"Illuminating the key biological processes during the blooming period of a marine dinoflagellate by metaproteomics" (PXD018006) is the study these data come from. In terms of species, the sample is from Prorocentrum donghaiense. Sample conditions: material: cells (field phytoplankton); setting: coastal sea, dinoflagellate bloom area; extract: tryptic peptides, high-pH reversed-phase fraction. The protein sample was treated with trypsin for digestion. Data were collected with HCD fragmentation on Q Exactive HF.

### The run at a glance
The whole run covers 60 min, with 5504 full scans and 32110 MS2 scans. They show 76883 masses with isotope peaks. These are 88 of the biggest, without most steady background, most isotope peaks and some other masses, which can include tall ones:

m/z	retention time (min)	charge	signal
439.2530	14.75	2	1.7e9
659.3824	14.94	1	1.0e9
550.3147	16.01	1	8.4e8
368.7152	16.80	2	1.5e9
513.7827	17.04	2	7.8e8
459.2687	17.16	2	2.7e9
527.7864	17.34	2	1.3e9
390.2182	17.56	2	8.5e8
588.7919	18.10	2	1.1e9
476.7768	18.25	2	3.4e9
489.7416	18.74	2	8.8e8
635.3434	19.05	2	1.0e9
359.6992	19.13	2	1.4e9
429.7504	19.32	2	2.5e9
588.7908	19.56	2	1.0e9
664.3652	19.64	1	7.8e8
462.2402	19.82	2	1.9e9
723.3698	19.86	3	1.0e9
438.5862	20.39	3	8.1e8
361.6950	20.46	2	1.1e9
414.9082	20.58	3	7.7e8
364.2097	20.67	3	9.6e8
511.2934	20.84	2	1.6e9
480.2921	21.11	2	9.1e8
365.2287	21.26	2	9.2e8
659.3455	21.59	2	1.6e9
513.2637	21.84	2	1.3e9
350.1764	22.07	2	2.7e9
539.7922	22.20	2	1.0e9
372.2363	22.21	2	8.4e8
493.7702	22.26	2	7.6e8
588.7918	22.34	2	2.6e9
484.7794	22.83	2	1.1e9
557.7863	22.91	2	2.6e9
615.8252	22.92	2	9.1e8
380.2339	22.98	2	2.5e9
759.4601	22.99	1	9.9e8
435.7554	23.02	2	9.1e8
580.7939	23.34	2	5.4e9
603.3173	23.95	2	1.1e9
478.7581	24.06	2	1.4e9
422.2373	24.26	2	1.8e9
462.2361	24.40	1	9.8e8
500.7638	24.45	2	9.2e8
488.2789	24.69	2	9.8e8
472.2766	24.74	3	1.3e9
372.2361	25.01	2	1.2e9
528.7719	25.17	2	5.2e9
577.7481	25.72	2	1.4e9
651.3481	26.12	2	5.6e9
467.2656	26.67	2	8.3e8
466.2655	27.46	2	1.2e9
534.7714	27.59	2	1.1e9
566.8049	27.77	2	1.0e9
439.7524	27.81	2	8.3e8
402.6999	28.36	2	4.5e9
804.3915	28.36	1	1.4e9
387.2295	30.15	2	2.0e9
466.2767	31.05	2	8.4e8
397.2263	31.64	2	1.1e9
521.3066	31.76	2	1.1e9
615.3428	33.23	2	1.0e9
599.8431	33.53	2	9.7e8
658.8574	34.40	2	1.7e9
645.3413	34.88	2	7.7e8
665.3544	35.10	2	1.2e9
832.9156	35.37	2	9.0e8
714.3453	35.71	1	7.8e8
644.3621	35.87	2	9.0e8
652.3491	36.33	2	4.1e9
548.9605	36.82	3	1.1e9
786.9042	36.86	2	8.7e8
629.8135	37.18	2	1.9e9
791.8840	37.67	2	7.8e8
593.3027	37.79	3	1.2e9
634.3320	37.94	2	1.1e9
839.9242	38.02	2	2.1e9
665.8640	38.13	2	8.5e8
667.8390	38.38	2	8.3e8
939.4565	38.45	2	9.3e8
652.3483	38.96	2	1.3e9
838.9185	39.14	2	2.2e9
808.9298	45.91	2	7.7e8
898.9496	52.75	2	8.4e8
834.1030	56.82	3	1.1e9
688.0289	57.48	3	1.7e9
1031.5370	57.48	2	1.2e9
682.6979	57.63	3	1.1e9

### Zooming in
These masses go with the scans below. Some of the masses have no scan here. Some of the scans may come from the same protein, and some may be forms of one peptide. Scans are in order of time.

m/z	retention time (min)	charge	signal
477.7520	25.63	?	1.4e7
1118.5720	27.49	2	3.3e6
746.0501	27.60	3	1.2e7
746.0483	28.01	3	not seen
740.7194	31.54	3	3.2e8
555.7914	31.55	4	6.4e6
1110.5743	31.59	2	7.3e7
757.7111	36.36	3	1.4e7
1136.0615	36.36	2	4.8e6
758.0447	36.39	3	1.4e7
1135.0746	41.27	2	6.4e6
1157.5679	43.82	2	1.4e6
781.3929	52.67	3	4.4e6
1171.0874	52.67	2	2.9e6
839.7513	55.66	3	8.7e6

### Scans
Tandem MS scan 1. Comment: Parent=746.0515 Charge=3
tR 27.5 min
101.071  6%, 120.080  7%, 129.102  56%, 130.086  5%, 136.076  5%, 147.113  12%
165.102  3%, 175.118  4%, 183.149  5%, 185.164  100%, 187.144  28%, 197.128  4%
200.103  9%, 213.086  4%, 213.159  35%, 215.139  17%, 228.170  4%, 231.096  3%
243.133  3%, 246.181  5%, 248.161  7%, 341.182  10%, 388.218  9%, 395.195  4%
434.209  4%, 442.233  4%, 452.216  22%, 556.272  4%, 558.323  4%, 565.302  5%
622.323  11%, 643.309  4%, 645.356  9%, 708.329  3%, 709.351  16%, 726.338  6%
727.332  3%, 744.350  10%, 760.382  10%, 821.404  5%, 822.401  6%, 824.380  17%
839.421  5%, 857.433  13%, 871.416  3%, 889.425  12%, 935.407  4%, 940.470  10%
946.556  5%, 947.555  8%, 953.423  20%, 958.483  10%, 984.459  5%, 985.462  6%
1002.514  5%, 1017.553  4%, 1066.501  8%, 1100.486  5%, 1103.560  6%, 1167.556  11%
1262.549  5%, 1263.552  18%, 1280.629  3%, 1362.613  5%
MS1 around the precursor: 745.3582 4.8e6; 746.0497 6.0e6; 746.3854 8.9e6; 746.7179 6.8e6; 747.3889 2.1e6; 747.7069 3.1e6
Peak assignments: 147.11 [y(1) +K]; 248.16 [y(2) +T]; 395.20 [y(3) +M[Oxidation]]; 452.22 [y(4) +G]; 565.30 [y(5) +I]; 622.32 [y(6) +G]; 709.35 [y(7) +S]; 824.38 [y(8) +D]; 953.42 [y(9) +E]; 1066.50 [y(10) +I]; 1167.56 [y(11) +T]; 1280.63 [y(12) +I]; 213.16 [b(2) +IV]; 129.10 [y(1)-H2O]; 130.09 [y(1)-NH3]; 388.22 [y(4)-CH4SO]; 434.21 [y(4)-H2O]; 558.32 [y(6)-CH4SO]; 645.36 [y(7)-CH4SO]; 760.38 [y(8)-CH4SO]; 889.43 [y(9)-CH4SO]; 935.41 [y(9)-H2O]; 1002.51 [y(10)-CH4SO]; 1103.56 [y(11)-CH4SO]; 726.34 [y(14)-NH3(2+)]; 185.16 [a(2)]; 187.14 [internal TI-CO]; 197.13 [internal VP]; 213.09 [internal PD]; 215.14 [internal TI]; 243.13 [internal IE]; 341.18 [internal PDK]; 556.27 [internal PDKTN]
Proposed sequence: IVPDKTNSTITIEDSGIGM[Oxidation]TK
How sure: 0.99
Source protein: Histidine kinase/HSP90-like ATPase domain-containing protein (PCOR1329_LOCUS51559, A0ABN9UXP0, Prorocentrum cordatum)

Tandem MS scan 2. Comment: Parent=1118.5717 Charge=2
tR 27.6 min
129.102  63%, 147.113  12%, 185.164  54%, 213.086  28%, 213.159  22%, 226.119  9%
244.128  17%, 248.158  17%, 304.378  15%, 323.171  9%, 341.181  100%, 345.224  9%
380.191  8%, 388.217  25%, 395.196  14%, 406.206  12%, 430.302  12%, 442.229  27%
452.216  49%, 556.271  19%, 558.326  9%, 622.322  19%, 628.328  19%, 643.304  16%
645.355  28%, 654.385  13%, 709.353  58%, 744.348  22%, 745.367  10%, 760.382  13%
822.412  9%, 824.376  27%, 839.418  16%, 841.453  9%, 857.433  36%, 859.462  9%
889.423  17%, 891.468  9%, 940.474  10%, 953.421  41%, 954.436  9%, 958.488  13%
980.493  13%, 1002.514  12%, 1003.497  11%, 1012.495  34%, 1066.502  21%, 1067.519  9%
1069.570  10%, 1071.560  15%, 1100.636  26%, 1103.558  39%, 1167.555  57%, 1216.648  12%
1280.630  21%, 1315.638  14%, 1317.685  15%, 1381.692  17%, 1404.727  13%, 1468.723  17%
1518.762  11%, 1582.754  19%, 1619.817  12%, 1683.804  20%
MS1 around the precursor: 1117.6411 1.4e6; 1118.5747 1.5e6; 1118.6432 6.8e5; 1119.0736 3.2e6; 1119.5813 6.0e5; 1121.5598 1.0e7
The same neutral mass as scan 1, at another charge and at about the same time. Shared peaks include scan 1's y(4), y(6), y(7), y(8), y(9), y(10), y(11) and y(12).
Peak assignments: 147.11 [y(1) +K]; 248.16 [y(2) +T]; 395.20 [y(3) +M[Oxidation]]; 452.22 [y(4) +G]; 622.32 [y(6) +GI]; 709.35 [y(7) +S]; 824.38 [y(8) +D]; 953.42 [y(9) +E]; 1066.50 [y(10) +I]; 1167.56 [y(11) +T]; 1280.63 [y(12) +I]; 1381.69 [y(13) +T]; 1468.72 [y(14) +S]; 1582.75 [y(15) +N]; 1683.80 [y(16) +T]; 1012.50 [y(19)(2+) +PDK]; 213.16 [b(2) +IV]; 654.39 [b(6)]; 129.10 [y(1)-H2O]; 388.22 [y(4)-CH4SO]; 558.33 [y(6)-CH4SO]; 645.36 [y(7)-CH4SO]; 760.38 [y(8)-CH4SO]; 889.42 [y(9)-CH4SO]; 1002.51 [y(10)-CH4SO]; 1103.56 [y(11)-CH4SO]; 1317.69 [y(13)-CH4SO]; 1404.73 [y(14)-CH4SO]; 1518.76 [y(15)-CH4SO]; 1619.82 [y(16)-CH4SO]; 980.49 [y(19)-CH4SO(2+)]; 1003.50 [y(19)-H2O(2+)]; 185.16 [a(2)]; 213.09 [internal PD]; 244.13 [internal DK]; 341.18 [internal PDK]; 442.23 [internal PDKT]; 556.27 [internal PDKTN]; 643.30 [internal PDKTNS]
Proposed sequence: IVPDKTNSTITIEDSGIGM[Oxidation]TK
How sure: 0.99
Source protein: Histidine kinase/HSP90-like ATPase domain-containing protein (PCOR1329_LOCUS51559, A0ABN9UXP0, Prorocentrum cordatum)

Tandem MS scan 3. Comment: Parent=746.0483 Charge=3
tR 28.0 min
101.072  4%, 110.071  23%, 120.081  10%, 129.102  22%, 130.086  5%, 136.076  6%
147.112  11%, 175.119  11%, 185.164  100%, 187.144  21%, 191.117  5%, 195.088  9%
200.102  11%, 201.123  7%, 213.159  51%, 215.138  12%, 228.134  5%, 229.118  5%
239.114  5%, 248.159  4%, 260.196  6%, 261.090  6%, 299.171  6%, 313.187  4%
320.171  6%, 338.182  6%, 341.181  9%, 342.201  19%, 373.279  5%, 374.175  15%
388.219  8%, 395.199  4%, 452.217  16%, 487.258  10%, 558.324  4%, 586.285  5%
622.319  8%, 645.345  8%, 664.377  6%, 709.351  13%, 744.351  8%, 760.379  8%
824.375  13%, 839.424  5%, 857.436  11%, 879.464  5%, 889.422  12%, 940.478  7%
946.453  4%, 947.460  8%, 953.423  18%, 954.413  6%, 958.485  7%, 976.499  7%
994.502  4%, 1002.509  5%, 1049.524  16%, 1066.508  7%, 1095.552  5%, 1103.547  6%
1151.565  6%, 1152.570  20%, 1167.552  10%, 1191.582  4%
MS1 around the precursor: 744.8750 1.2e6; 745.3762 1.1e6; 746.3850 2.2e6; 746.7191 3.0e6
Same neutral mass as scan 2, at another charge and at about the same time. The peaks in common include scan 2's y(3), y(4), y(6), y(7), y(8), y(9), y(10) and y(11).
Peak assignments: 147.11 [y(1) +K]; 248.16 [y(2) +T]; 395.20 [y(3) +M[Oxidation]]; 452.22 [y(4) +G]; 622.32 [y(6) +GI]; 709.35 [y(7) +S]; 824.38 [y(8) +D]; 953.42 [y(9) +E]; 1066.51 [y(10) +I]; 1167.55 [y(11) +T]; 213.16 [b(2) +IV]; 129.10 [y(1)-H2O]; 130.09 [y(1)-NH3]; 388.22 [y(4)-CH4SO]; 558.32 [y(6)-CH4SO]; 760.38 [y(8)-CH4SO]; 889.42 [y(9)-CH4SO]; 1002.51 [y(10)-CH4SO]; 1103.55 [y(11)-CH4SO]; 185.16 [a(2)]; 228.13 [internal GIG]; 341.18 [internal PDK]
Proposed sequence: IVPDKTNSTITIEDSGIGM[Oxidation]TK
How sure: 0.99
Source protein: Histidine kinase/HSP90-like ATPase domain-containing protein (PCOR1329_LOCUS51559, A0ABN9UXP0, Prorocentrum cordatum)

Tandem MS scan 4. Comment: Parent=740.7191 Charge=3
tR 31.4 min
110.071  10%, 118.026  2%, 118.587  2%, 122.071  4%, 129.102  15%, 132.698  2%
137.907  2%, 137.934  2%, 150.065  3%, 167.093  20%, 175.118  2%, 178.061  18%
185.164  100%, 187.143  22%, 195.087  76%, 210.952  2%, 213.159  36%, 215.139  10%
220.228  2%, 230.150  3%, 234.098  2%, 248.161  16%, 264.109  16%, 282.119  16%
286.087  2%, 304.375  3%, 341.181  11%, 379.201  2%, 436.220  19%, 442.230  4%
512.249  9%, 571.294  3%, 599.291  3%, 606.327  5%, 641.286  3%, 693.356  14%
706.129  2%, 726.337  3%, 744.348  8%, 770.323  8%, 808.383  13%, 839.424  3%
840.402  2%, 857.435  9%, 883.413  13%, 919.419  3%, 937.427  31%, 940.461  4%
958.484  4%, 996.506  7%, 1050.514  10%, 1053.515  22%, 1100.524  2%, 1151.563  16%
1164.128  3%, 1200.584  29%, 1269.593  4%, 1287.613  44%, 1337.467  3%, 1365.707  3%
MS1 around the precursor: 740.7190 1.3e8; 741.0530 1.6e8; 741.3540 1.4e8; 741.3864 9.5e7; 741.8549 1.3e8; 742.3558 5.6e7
Against scan 3, this peptide measures about 15.99 Da lighter. Shared peaks include scan 3's b(2) and y(2). Shifted by that mass: scan 3's y(3) to 379.20, y(4) to 436.22, y(6) to 606.33, y(7) to 693.36, y(8) to 808.38.
Peak assignments: 248.16 [y(2) +TK]; 379.20 [y(3) +M]; 436.22 [y(4) +G]; 606.33 [y(6) +GI]; 693.36 [y(7) +S]; 808.38 [y(8) +D]; 937.43 [y(9) +E]; 1050.51 [y(10) +I]; 1151.56 [y(11) +T]; 1365.71 [y(13) +TI]; 213.16 [b(2) +IV]; 129.10 [y(1)-H2O]; 230.15 [y(2)-H2O]; 919.42 [y(9)-H2O]; 185.16 [a(2)]; 341.18 [internal PDK]; 442.23 [internal PDKT]
Proposed sequence: IVPDKTNSTITIEDSGIGMTK
How sure: 0.99
Source protein: Histidine kinase/HSP90-like ATPase domain-containing protein (PCOR1329_LOCUS51559, A0ABN9UXP0, Prorocentrum cordatum)

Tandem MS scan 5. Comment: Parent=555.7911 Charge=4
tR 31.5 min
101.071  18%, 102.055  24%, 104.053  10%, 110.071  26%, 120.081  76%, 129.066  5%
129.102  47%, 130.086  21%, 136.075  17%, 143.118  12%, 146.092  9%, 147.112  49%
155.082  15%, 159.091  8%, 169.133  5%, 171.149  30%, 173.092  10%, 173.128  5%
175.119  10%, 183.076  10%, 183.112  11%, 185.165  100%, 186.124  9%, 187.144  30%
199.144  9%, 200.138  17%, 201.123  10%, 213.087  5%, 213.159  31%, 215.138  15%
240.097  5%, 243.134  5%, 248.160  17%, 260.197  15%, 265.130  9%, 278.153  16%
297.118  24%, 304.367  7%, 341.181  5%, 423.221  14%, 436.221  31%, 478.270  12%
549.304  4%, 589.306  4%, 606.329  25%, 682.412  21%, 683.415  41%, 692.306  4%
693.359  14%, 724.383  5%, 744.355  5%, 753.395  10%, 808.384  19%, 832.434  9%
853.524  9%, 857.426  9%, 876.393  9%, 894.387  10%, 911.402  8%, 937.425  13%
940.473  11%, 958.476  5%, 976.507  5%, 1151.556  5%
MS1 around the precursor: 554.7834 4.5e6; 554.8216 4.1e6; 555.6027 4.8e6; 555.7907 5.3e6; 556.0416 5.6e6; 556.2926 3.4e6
The same neutral mass as scan 4, in a different charge state and at about the same time. The peaks in common include scan 4's b(2), y(2), y(4), y(6), y(7), y(8), y(9) and y(11).
Peak assignments: 147.11 [y(1) +K]; 248.16 [y(2) +T]; 436.22 [y(4) +GM]; 549.30 [y(5) +I]; 606.33 [y(6) +G]; 693.36 [y(7) +S]; 808.38 [y(8) +D]; 937.43 [y(9) +E]; 1151.56 [y(11) +TI]; 213.16 [b(2) +IV]; 129.10 [y(1)-H2O]; 130.09 [y(1)-NH3]; 589.31 [y(6)-NH3]; 185.17 [a(2)]; 341.18 [internal PDK]; 102.06 [imm. E]; 104.05 [imm. M]
Proposed sequence: IVPDKTNSTITIEDSGIGMTK
How sure: 0.99
Source protein: Histidine kinase/HSP90-like ATPase domain-containing protein (PCOR1329_LOCUS51559, A0ABN9UXP0, Prorocentrum cordatum)

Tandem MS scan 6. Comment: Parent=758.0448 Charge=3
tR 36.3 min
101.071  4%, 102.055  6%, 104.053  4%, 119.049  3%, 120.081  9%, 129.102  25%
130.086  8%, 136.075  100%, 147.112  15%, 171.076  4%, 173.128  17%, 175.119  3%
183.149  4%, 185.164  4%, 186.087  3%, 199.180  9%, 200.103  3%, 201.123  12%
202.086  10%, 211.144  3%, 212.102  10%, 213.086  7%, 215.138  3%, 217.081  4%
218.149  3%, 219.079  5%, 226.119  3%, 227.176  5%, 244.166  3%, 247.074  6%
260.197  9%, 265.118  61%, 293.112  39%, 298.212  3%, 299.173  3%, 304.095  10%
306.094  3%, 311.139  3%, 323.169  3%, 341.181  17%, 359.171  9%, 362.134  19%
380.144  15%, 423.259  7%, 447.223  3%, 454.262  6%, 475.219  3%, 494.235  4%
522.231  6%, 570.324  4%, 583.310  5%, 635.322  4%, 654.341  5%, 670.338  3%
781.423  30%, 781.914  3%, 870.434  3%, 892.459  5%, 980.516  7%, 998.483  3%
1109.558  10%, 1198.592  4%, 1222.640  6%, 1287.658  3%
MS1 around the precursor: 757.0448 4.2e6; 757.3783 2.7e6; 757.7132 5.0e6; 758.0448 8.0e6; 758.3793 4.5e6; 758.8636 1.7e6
Peak assignments: 147.11 [y(1) +K]; 260.20 [y(2) +I]; 423.26 [y(3) +Y]; 570.32 [y(4) +F]; 781.42 [y(6) +PN]; 980.52 [y(8) +AQ]; 1109.56 [y(9) +E]; 1222.64 [y(10) +I]; 781.91 [y(13)(2+) +PDK]; 293.11 [b(2) +YE]; 380.14 [b(3) +S]; 129.10 [y(1)-H2O]; 130.09 [y(1)-NH3]; 892.46 [y(7)-NH3]; 362.13 [b(3)-H2O]; 475.22 [b(4)-H2O]; 265.12 [a(2)]; 173.13 [internal SI-CO]; 200.10 [internal AQ]; 201.12 [internal SI]; 212.10 [internal PN]; 213.09 [internal DP]; 215.14 [internal IT]; 217.08 [internal ES]; 226.12 [internal QP]; 311.14 [internal FY]; 341.18 [internal PDK]; 359.17 [internal PNF]; 454.26 [internal PDKI]; 522.23 [internal PNFY]; 583.31 [internal PDKIE]; 654.34 [internal PDKIEA]; 101.07 [imm. Q]; 102.06 [imm. E]; 120.08 [imm. F]; 136.08 [imm. Y]
Proposed sequence: YESITDPDKIEAQPNFYIK selected as M+1
How sure: 0.99
Source protein: a variant or close relative of Histidine kinase/HSP90-like ATPase domain-containing protein (PCOR1329_LOCUS51559, A0ABN9UXP0, Prorocentrum cordatum)

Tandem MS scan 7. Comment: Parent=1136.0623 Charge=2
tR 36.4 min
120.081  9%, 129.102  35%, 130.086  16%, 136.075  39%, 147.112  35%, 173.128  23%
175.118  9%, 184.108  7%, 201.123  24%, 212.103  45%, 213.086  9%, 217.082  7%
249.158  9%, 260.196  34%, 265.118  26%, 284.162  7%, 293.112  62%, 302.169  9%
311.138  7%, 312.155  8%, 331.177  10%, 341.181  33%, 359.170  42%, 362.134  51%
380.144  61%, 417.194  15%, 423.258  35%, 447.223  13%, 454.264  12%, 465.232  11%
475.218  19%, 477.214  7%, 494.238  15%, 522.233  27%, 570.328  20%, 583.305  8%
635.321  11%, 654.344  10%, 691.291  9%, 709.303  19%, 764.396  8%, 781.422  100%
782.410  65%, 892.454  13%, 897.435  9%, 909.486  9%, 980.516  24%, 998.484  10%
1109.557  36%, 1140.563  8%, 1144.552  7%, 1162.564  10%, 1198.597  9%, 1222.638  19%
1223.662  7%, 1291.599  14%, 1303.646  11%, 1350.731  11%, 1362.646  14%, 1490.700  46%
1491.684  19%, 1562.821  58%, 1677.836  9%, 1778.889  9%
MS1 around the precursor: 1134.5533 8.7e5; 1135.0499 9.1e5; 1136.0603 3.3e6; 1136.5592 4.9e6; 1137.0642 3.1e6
Peak assignments: 147.11 [y(1) +K]; 260.20 [y(2) +I]; 423.26 [y(3) +Y]; 570.33 [y(4) +F]; 781.42 [y(6) +PN]; 909.49 [y(7) +Q]; 980.52 [y(8) +A]; 1109.56 [y(9) +E]; 1222.64 [y(10) +I]; 1350.73 [y(11) +K]; 1562.82 [y(13) +PD]; 1677.84 [y(14) +D]; 1778.89 [y(15) +T]; 293.11 [b(2) +YE]; 380.14 [b(3) +S]; 709.30 [b(6) +ITD]; 1162.56 [b(10)]; 1291.60 [b(11) +E]; 1362.65 [b(12) +A]; 1490.70 [b(13) +Q]; 129.10 [y(1)-H2O]; 130.09 [y(1)-NH3]; 764.40 [y(6)-NH3]; 892.45 [y(7)-NH3]; 362.13 [b(3)-H2O]; 475.22 [b(4)-H2O]; 691.29 [b(6)-H2O]; 1144.55 [b(10)-H2O]; 265.12 [a(2)]; 173.13 [internal SI-CO]; 184.11 [internal PN-CO]; 201.12 [internal SI]; 212.10 [internal PN]; 213.09 [internal DP]; 217.08 [internal ES]; 284.16 [internal SIT-H2O]; 302.17 [internal SIT]; 311.14 [internal FY]; 341.18 [internal PDK]; 359.17 [internal PNF]; 417.19 [internal SITD]; 454.26 [internal PDKI]; 522.23 [internal PNFY]; 583.31 [internal PDKIE]; 635.32 [internal PNFYI]; 654.34 [internal PDKIEA]; 120.08 [imm. F]; 136.08 [imm. Y]
Proposed sequence: YESITDPDKIEAQPNFYIK
How sure: 0.99
Source protein: a variant or close relative of Histidine kinase/HSP90-like ATPase domain-containing protein (PCOR1329_LOCUS51559, A0ABN9UXP0, Prorocentrum cordatum)

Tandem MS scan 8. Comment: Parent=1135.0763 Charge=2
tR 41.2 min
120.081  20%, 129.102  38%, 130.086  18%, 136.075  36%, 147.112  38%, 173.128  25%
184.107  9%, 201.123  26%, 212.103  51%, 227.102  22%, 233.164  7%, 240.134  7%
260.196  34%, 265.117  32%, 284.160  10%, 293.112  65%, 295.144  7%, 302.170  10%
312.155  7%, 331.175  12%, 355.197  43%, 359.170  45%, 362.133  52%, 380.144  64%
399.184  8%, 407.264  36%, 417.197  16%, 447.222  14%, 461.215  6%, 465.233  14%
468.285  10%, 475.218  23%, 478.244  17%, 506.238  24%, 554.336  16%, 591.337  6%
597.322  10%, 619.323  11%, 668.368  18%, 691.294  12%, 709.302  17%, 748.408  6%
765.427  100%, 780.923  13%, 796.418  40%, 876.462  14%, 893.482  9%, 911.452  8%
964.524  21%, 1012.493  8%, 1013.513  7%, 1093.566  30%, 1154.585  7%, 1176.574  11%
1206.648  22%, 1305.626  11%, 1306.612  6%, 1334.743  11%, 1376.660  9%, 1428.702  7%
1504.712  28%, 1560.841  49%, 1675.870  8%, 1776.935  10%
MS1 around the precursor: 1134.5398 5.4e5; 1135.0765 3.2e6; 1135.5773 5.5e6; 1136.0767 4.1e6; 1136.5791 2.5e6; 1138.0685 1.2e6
Peak assignments: none
Proposed sequence: no confident match

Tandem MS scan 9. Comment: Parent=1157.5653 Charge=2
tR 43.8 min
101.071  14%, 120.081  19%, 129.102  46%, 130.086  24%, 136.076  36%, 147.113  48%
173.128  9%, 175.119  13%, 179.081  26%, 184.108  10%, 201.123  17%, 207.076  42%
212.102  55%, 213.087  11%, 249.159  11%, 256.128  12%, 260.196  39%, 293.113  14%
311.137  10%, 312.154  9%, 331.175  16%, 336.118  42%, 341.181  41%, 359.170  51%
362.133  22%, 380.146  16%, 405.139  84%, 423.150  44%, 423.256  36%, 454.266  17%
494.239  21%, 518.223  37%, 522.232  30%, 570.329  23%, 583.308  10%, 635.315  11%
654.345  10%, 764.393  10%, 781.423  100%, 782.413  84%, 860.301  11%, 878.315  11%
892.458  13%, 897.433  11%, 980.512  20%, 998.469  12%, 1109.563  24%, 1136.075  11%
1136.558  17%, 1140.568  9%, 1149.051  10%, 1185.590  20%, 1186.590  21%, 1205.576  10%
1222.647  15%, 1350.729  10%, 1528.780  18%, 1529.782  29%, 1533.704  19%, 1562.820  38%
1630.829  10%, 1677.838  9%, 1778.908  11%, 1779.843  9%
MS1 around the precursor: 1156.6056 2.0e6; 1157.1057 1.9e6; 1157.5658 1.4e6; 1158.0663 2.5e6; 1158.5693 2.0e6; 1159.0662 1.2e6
Compared with scan 7, this peptide measures about 43.01 Da heavier. Shared peaks include that scan's y(6), y(8), y(9), y(10), y(11), y(13), y(14) and y(15). Shifted by that mass: that scan's b(2) to 336.12, b(3) to 423.15, b(10) to 1205.58, b(13) to 1533.70.
Peak assignments: 147.11 [y(1) +K]; 260.20 [y(2) +I]; 423.26 [y(3) +Y]; 570.33 [y(4) +F]; 781.42 [y(6) +PN]; 980.51 [y(8) +AQ]; 1109.56 [y(9) +E]; 1222.65 [y(10) +I]; 1350.73 [y(11) +K]; 1562.82 [y(13) +PD]; 1677.84 [y(14) +D]; 1778.91 [y(15) +T]; 207.08 [b(1) +[Carbamyl]-Y]; 336.12 [b(2) +E]; 423.15 [b(3) +S]; 1205.58 [b(10)]; 1533.70 [b(13) +EAQ]; 129.10 [y(1)-H2O]; 130.09 [y(1)-NH3]; 764.39 [y(6)-NH3]; 892.46 [y(7)-NH3]; 405.14 [b(3)-H2O]; 518.22 [b(4)-H2O]; 179.08 [a(1)]; 1149.05 [precursor-NH3(2+)]; 173.13 [internal SI-CO]; 184.11 [internal PN-CO]; 201.12 [internal SI]; 212.10 [internal PN]; 213.09 [internal DP]; 311.14 [internal FY]; 341.18 [internal PDK]; 359.17 [internal PNF]; 454.27 [internal PDKI]; 522.23 [internal PNFY]; 583.31 [internal PDKIE]; 635.32 [internal PNFYI]; 654.35 [internal PDKIEA]; 101.07 [imm. Q]; 120.08 [imm. F]; 136.08 [imm. Y]
Proposed sequence: [Carbamyl]-YESITDPDKIEAQPNFYIK
How sure: 0.90
Source protein: a variant or close relative of Histidine kinase/HSP90-like ATPase domain-containing protein (PCOR1329_LOCUS51559, A0ABN9UXP0, Prorocentrum cordatum)

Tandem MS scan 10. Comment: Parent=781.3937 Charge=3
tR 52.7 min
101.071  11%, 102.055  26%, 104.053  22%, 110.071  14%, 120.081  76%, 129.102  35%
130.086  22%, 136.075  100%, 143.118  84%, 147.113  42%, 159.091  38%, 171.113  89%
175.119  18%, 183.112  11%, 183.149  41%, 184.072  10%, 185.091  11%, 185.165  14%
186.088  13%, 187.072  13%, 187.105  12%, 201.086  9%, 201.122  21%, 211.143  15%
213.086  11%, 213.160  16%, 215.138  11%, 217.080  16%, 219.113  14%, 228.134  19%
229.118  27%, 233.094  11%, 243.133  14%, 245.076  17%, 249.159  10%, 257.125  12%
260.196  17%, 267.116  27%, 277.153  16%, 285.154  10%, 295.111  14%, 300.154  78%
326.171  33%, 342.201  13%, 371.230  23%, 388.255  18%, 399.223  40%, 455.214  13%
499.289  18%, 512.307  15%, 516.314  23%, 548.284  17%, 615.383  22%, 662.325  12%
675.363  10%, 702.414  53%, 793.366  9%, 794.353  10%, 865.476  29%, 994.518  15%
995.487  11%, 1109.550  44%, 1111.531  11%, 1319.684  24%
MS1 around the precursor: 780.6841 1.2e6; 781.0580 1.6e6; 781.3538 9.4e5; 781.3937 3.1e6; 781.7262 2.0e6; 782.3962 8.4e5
Peak assignments: 147.11 [y(1) +K]; 260.20 [y(2) +L]; 388.26 [y(3) +Q]; 516.31 [y(4) +Q]; 615.38 [y(5) +V]; 702.41 [y(6) +S]; 865.48 [y(7) +Y]; 994.52 [y(8) +E]; 1109.55 [y(9) +D]; 1319.68 [y(11) +PI]; 171.11 [b(2) +GL]; 300.15 [b(3) +E]; 399.22 [b(4) +V]; 512.31 [b(5) +L]; 675.36 [b(6) +Y]; 129.10 [y(1)-H2O]; 130.09 [y(1)-NH3]; 371.23 [y(3)-NH3]; 499.29 [y(4)-NH3]; 143.12 [a(2)]; 183.15 [internal PI-CO]; 185.09 [internal DP-CO]; 185.17 [internal VL-CO]; 187.11 [internal SV]; 201.12 [internal EV-CO]; 211.14 [internal PI]; 213.09 [internal DP]; 213.16 [internal VL]; 215.14 [internal LE-CO]; 217.08 [internal TD]; 228.13 [internal VQ]; 229.12 [internal EV]; 233.09 [internal MT]; 243.13 [internal LE]; 245.08 [internal DE]; 249.16 [internal LY-CO]; 257.13 [internal QQ]; 267.12 [internal YM-CO]; 277.15 [internal LY]; 295.11 [internal YM]; 326.17 [internal DPI]; 342.20 [internal LEV]; 455.21 [internal PIDE]; 101.07 [imm. Q]; 102.06 [imm. E]; 104.05 [imm. M]; 136.08 [imm. Y]
Proposed sequence: GLEVLYMTDPIDEYSVQQLK selected as M+1
How sure: 0.99
Source protein: a variant or close relative of Histidine kinase/HSP90-like ATPase domain-containing protein (PCOR1329_LOCUS51559, A0ABN9UXP0, Prorocentrum cordatum)

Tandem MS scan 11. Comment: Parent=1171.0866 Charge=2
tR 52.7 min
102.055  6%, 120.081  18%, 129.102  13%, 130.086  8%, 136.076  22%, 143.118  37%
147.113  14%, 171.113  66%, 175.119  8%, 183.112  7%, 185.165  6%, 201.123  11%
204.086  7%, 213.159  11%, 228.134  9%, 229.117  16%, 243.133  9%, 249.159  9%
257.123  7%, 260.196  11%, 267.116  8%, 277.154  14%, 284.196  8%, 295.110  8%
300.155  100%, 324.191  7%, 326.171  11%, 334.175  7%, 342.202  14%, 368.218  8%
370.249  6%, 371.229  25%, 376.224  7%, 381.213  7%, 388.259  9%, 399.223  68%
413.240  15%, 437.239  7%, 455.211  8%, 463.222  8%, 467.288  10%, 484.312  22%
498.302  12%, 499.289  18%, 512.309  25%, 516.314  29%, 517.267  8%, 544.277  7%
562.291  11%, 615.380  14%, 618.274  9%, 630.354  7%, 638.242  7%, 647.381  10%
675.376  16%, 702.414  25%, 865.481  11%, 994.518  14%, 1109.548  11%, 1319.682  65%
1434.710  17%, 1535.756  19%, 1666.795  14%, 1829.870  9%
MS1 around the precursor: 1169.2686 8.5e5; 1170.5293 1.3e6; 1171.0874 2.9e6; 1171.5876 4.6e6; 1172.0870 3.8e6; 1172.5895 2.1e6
Peak assignments: 147.11 [y(1) +K]; 260.20 [y(2) +L]; 388.26 [y(3) +Q]; 516.31 [y(4) +Q]; 615.38 [y(5) +V]; 702.41 [y(6) +S]; 865.48 [y(7) +Y]; 994.52 [y(8) +E]; 1109.55 [y(9) +D]; 1319.68 [y(11) +PI]; 1434.71 [y(12) +D]; 1535.76 [y(13) +T]; 1666.80 [y(14) +M]; 1829.87 [y(15) +Y]; 171.11 [b(2) +GL]; 300.16 [b(3) +E]; 399.22 [b(4) +V]; 512.31 [b(5) +L]; 675.38 [b(6) +Y]; 129.10 [y(1)-H2O]; 130.09 [y(1)-NH3]; 371.23 [y(3)-NH3]; 498.30 [y(4)-H2O]; 499.29 [y(4)-NH3]; 381.21 [b(4)-H2O]; 143.12 [a(2)]; 484.31 [a(5)]; 185.17 [internal VL-CO]; 201.12 [internal EV-CO]; 213.16 [internal VL]; 228.13 [internal VQ]; 229.12 [internal EV]; 243.13 [internal LE]; 249.16 [internal LY-CO]; 257.12 [internal QQ]; 267.12 [internal YM-CO]; 277.15 [internal LY]; 295.11 [internal YM]; 324.19 [internal LEV-H2O]; 326.17 [internal DPI]; 342.20 [internal LEV]; 376.22 [internal VLY]; 455.21 [internal PIDE]; 618.27 [internal PIDEY]; 102.06 [imm. E]; 136.08 [imm. Y]
Proposed sequence: GLEVLYMTDPIDEYSVQQLK
How sure: 0.99
Source protein: a variant or close relative of Histidine kinase/HSP90-like ATPase domain-containing protein (PCOR1329_LOCUS51559, A0ABN9UXP0, Prorocentrum cordatum)

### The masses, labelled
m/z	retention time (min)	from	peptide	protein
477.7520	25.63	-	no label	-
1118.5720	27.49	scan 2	IVPDKTNSTITIEDSGIGM[Oxidation]TK	Histidine kinase/HSP90-like ATPase domain-containing protein (A0ABN9UXP0)
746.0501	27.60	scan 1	IVPDKTNSTITIEDSGIGM[Oxidation]TK	Histidine kinase/HSP90-like ATPase domain-containing protein (A0ABN9UXP0)
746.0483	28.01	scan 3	IVPDKTNSTITIEDSGIGM[Oxidation]TK	Histidine kinase/HSP90-like ATPase domain-containing protein (A0ABN9UXP0)
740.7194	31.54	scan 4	IVPDKTNSTITIEDSGIGMTK	Histidine kinase/HSP90-like ATPase domain-containing protein (A0ABN9UXP0)
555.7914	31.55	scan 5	IVPDKTNSTITIEDSGIGMTK	Histidine kinase/HSP90-like ATPase domain-containing protein (A0ABN9UXP0)
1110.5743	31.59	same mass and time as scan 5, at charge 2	IVPDKTNSTITIEDSGIGMTK	Histidine kinase/HSP90-like ATPase domain-containing protein (A0ABN9UXP0)
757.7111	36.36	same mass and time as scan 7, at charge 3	YESITDPDKIEAQPNFYIK	a variant or close relative of Histidine kinase/HSP90-like ATPase domain-containing protein (A0ABN9UXP0)
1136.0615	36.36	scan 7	YESITDPDKIEAQPNFYIK	a variant or close relative of Histidine kinase/HSP90-like ATPase domain-containing protein (A0ABN9UXP0)
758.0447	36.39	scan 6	YESITDPDKIEAQPNFYIK selected as M+1	a variant or close relative of Histidine kinase/HSP90-like ATPase domain-containing protein (A0ABN9UXP0)
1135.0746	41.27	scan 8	no label	-
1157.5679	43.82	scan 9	[Carbamyl]-YESITDPDKIEAQPNFYIK	a variant or close relative of Histidine kinase/HSP90-like ATPase domain-containing protein (A0ABN9UXP0)
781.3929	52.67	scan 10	GLEVLYMTDPIDEYSVQQLK selected as M+1	a variant or close relative of Histidine kinase/HSP90-like ATPase domain-containing protein (A0ABN9UXP0)
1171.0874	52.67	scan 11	GLEVLYMTDPIDEYSVQQLK	a variant or close relative of Histidine kinase/HSP90-like ATPase domain-containing protein (A0ABN9UXP0)
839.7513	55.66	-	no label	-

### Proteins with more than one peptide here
- Scans 1, 2, 3, 4, 5, 6, 7, 9, 10 and 11: 3 peptides of Histidine kinase/HSP90-like ATPase domain-containing protein (PCOR1329_LOCUS51559, A0ABN9UXP0, Prorocentrum cordatum) or of its close relatives.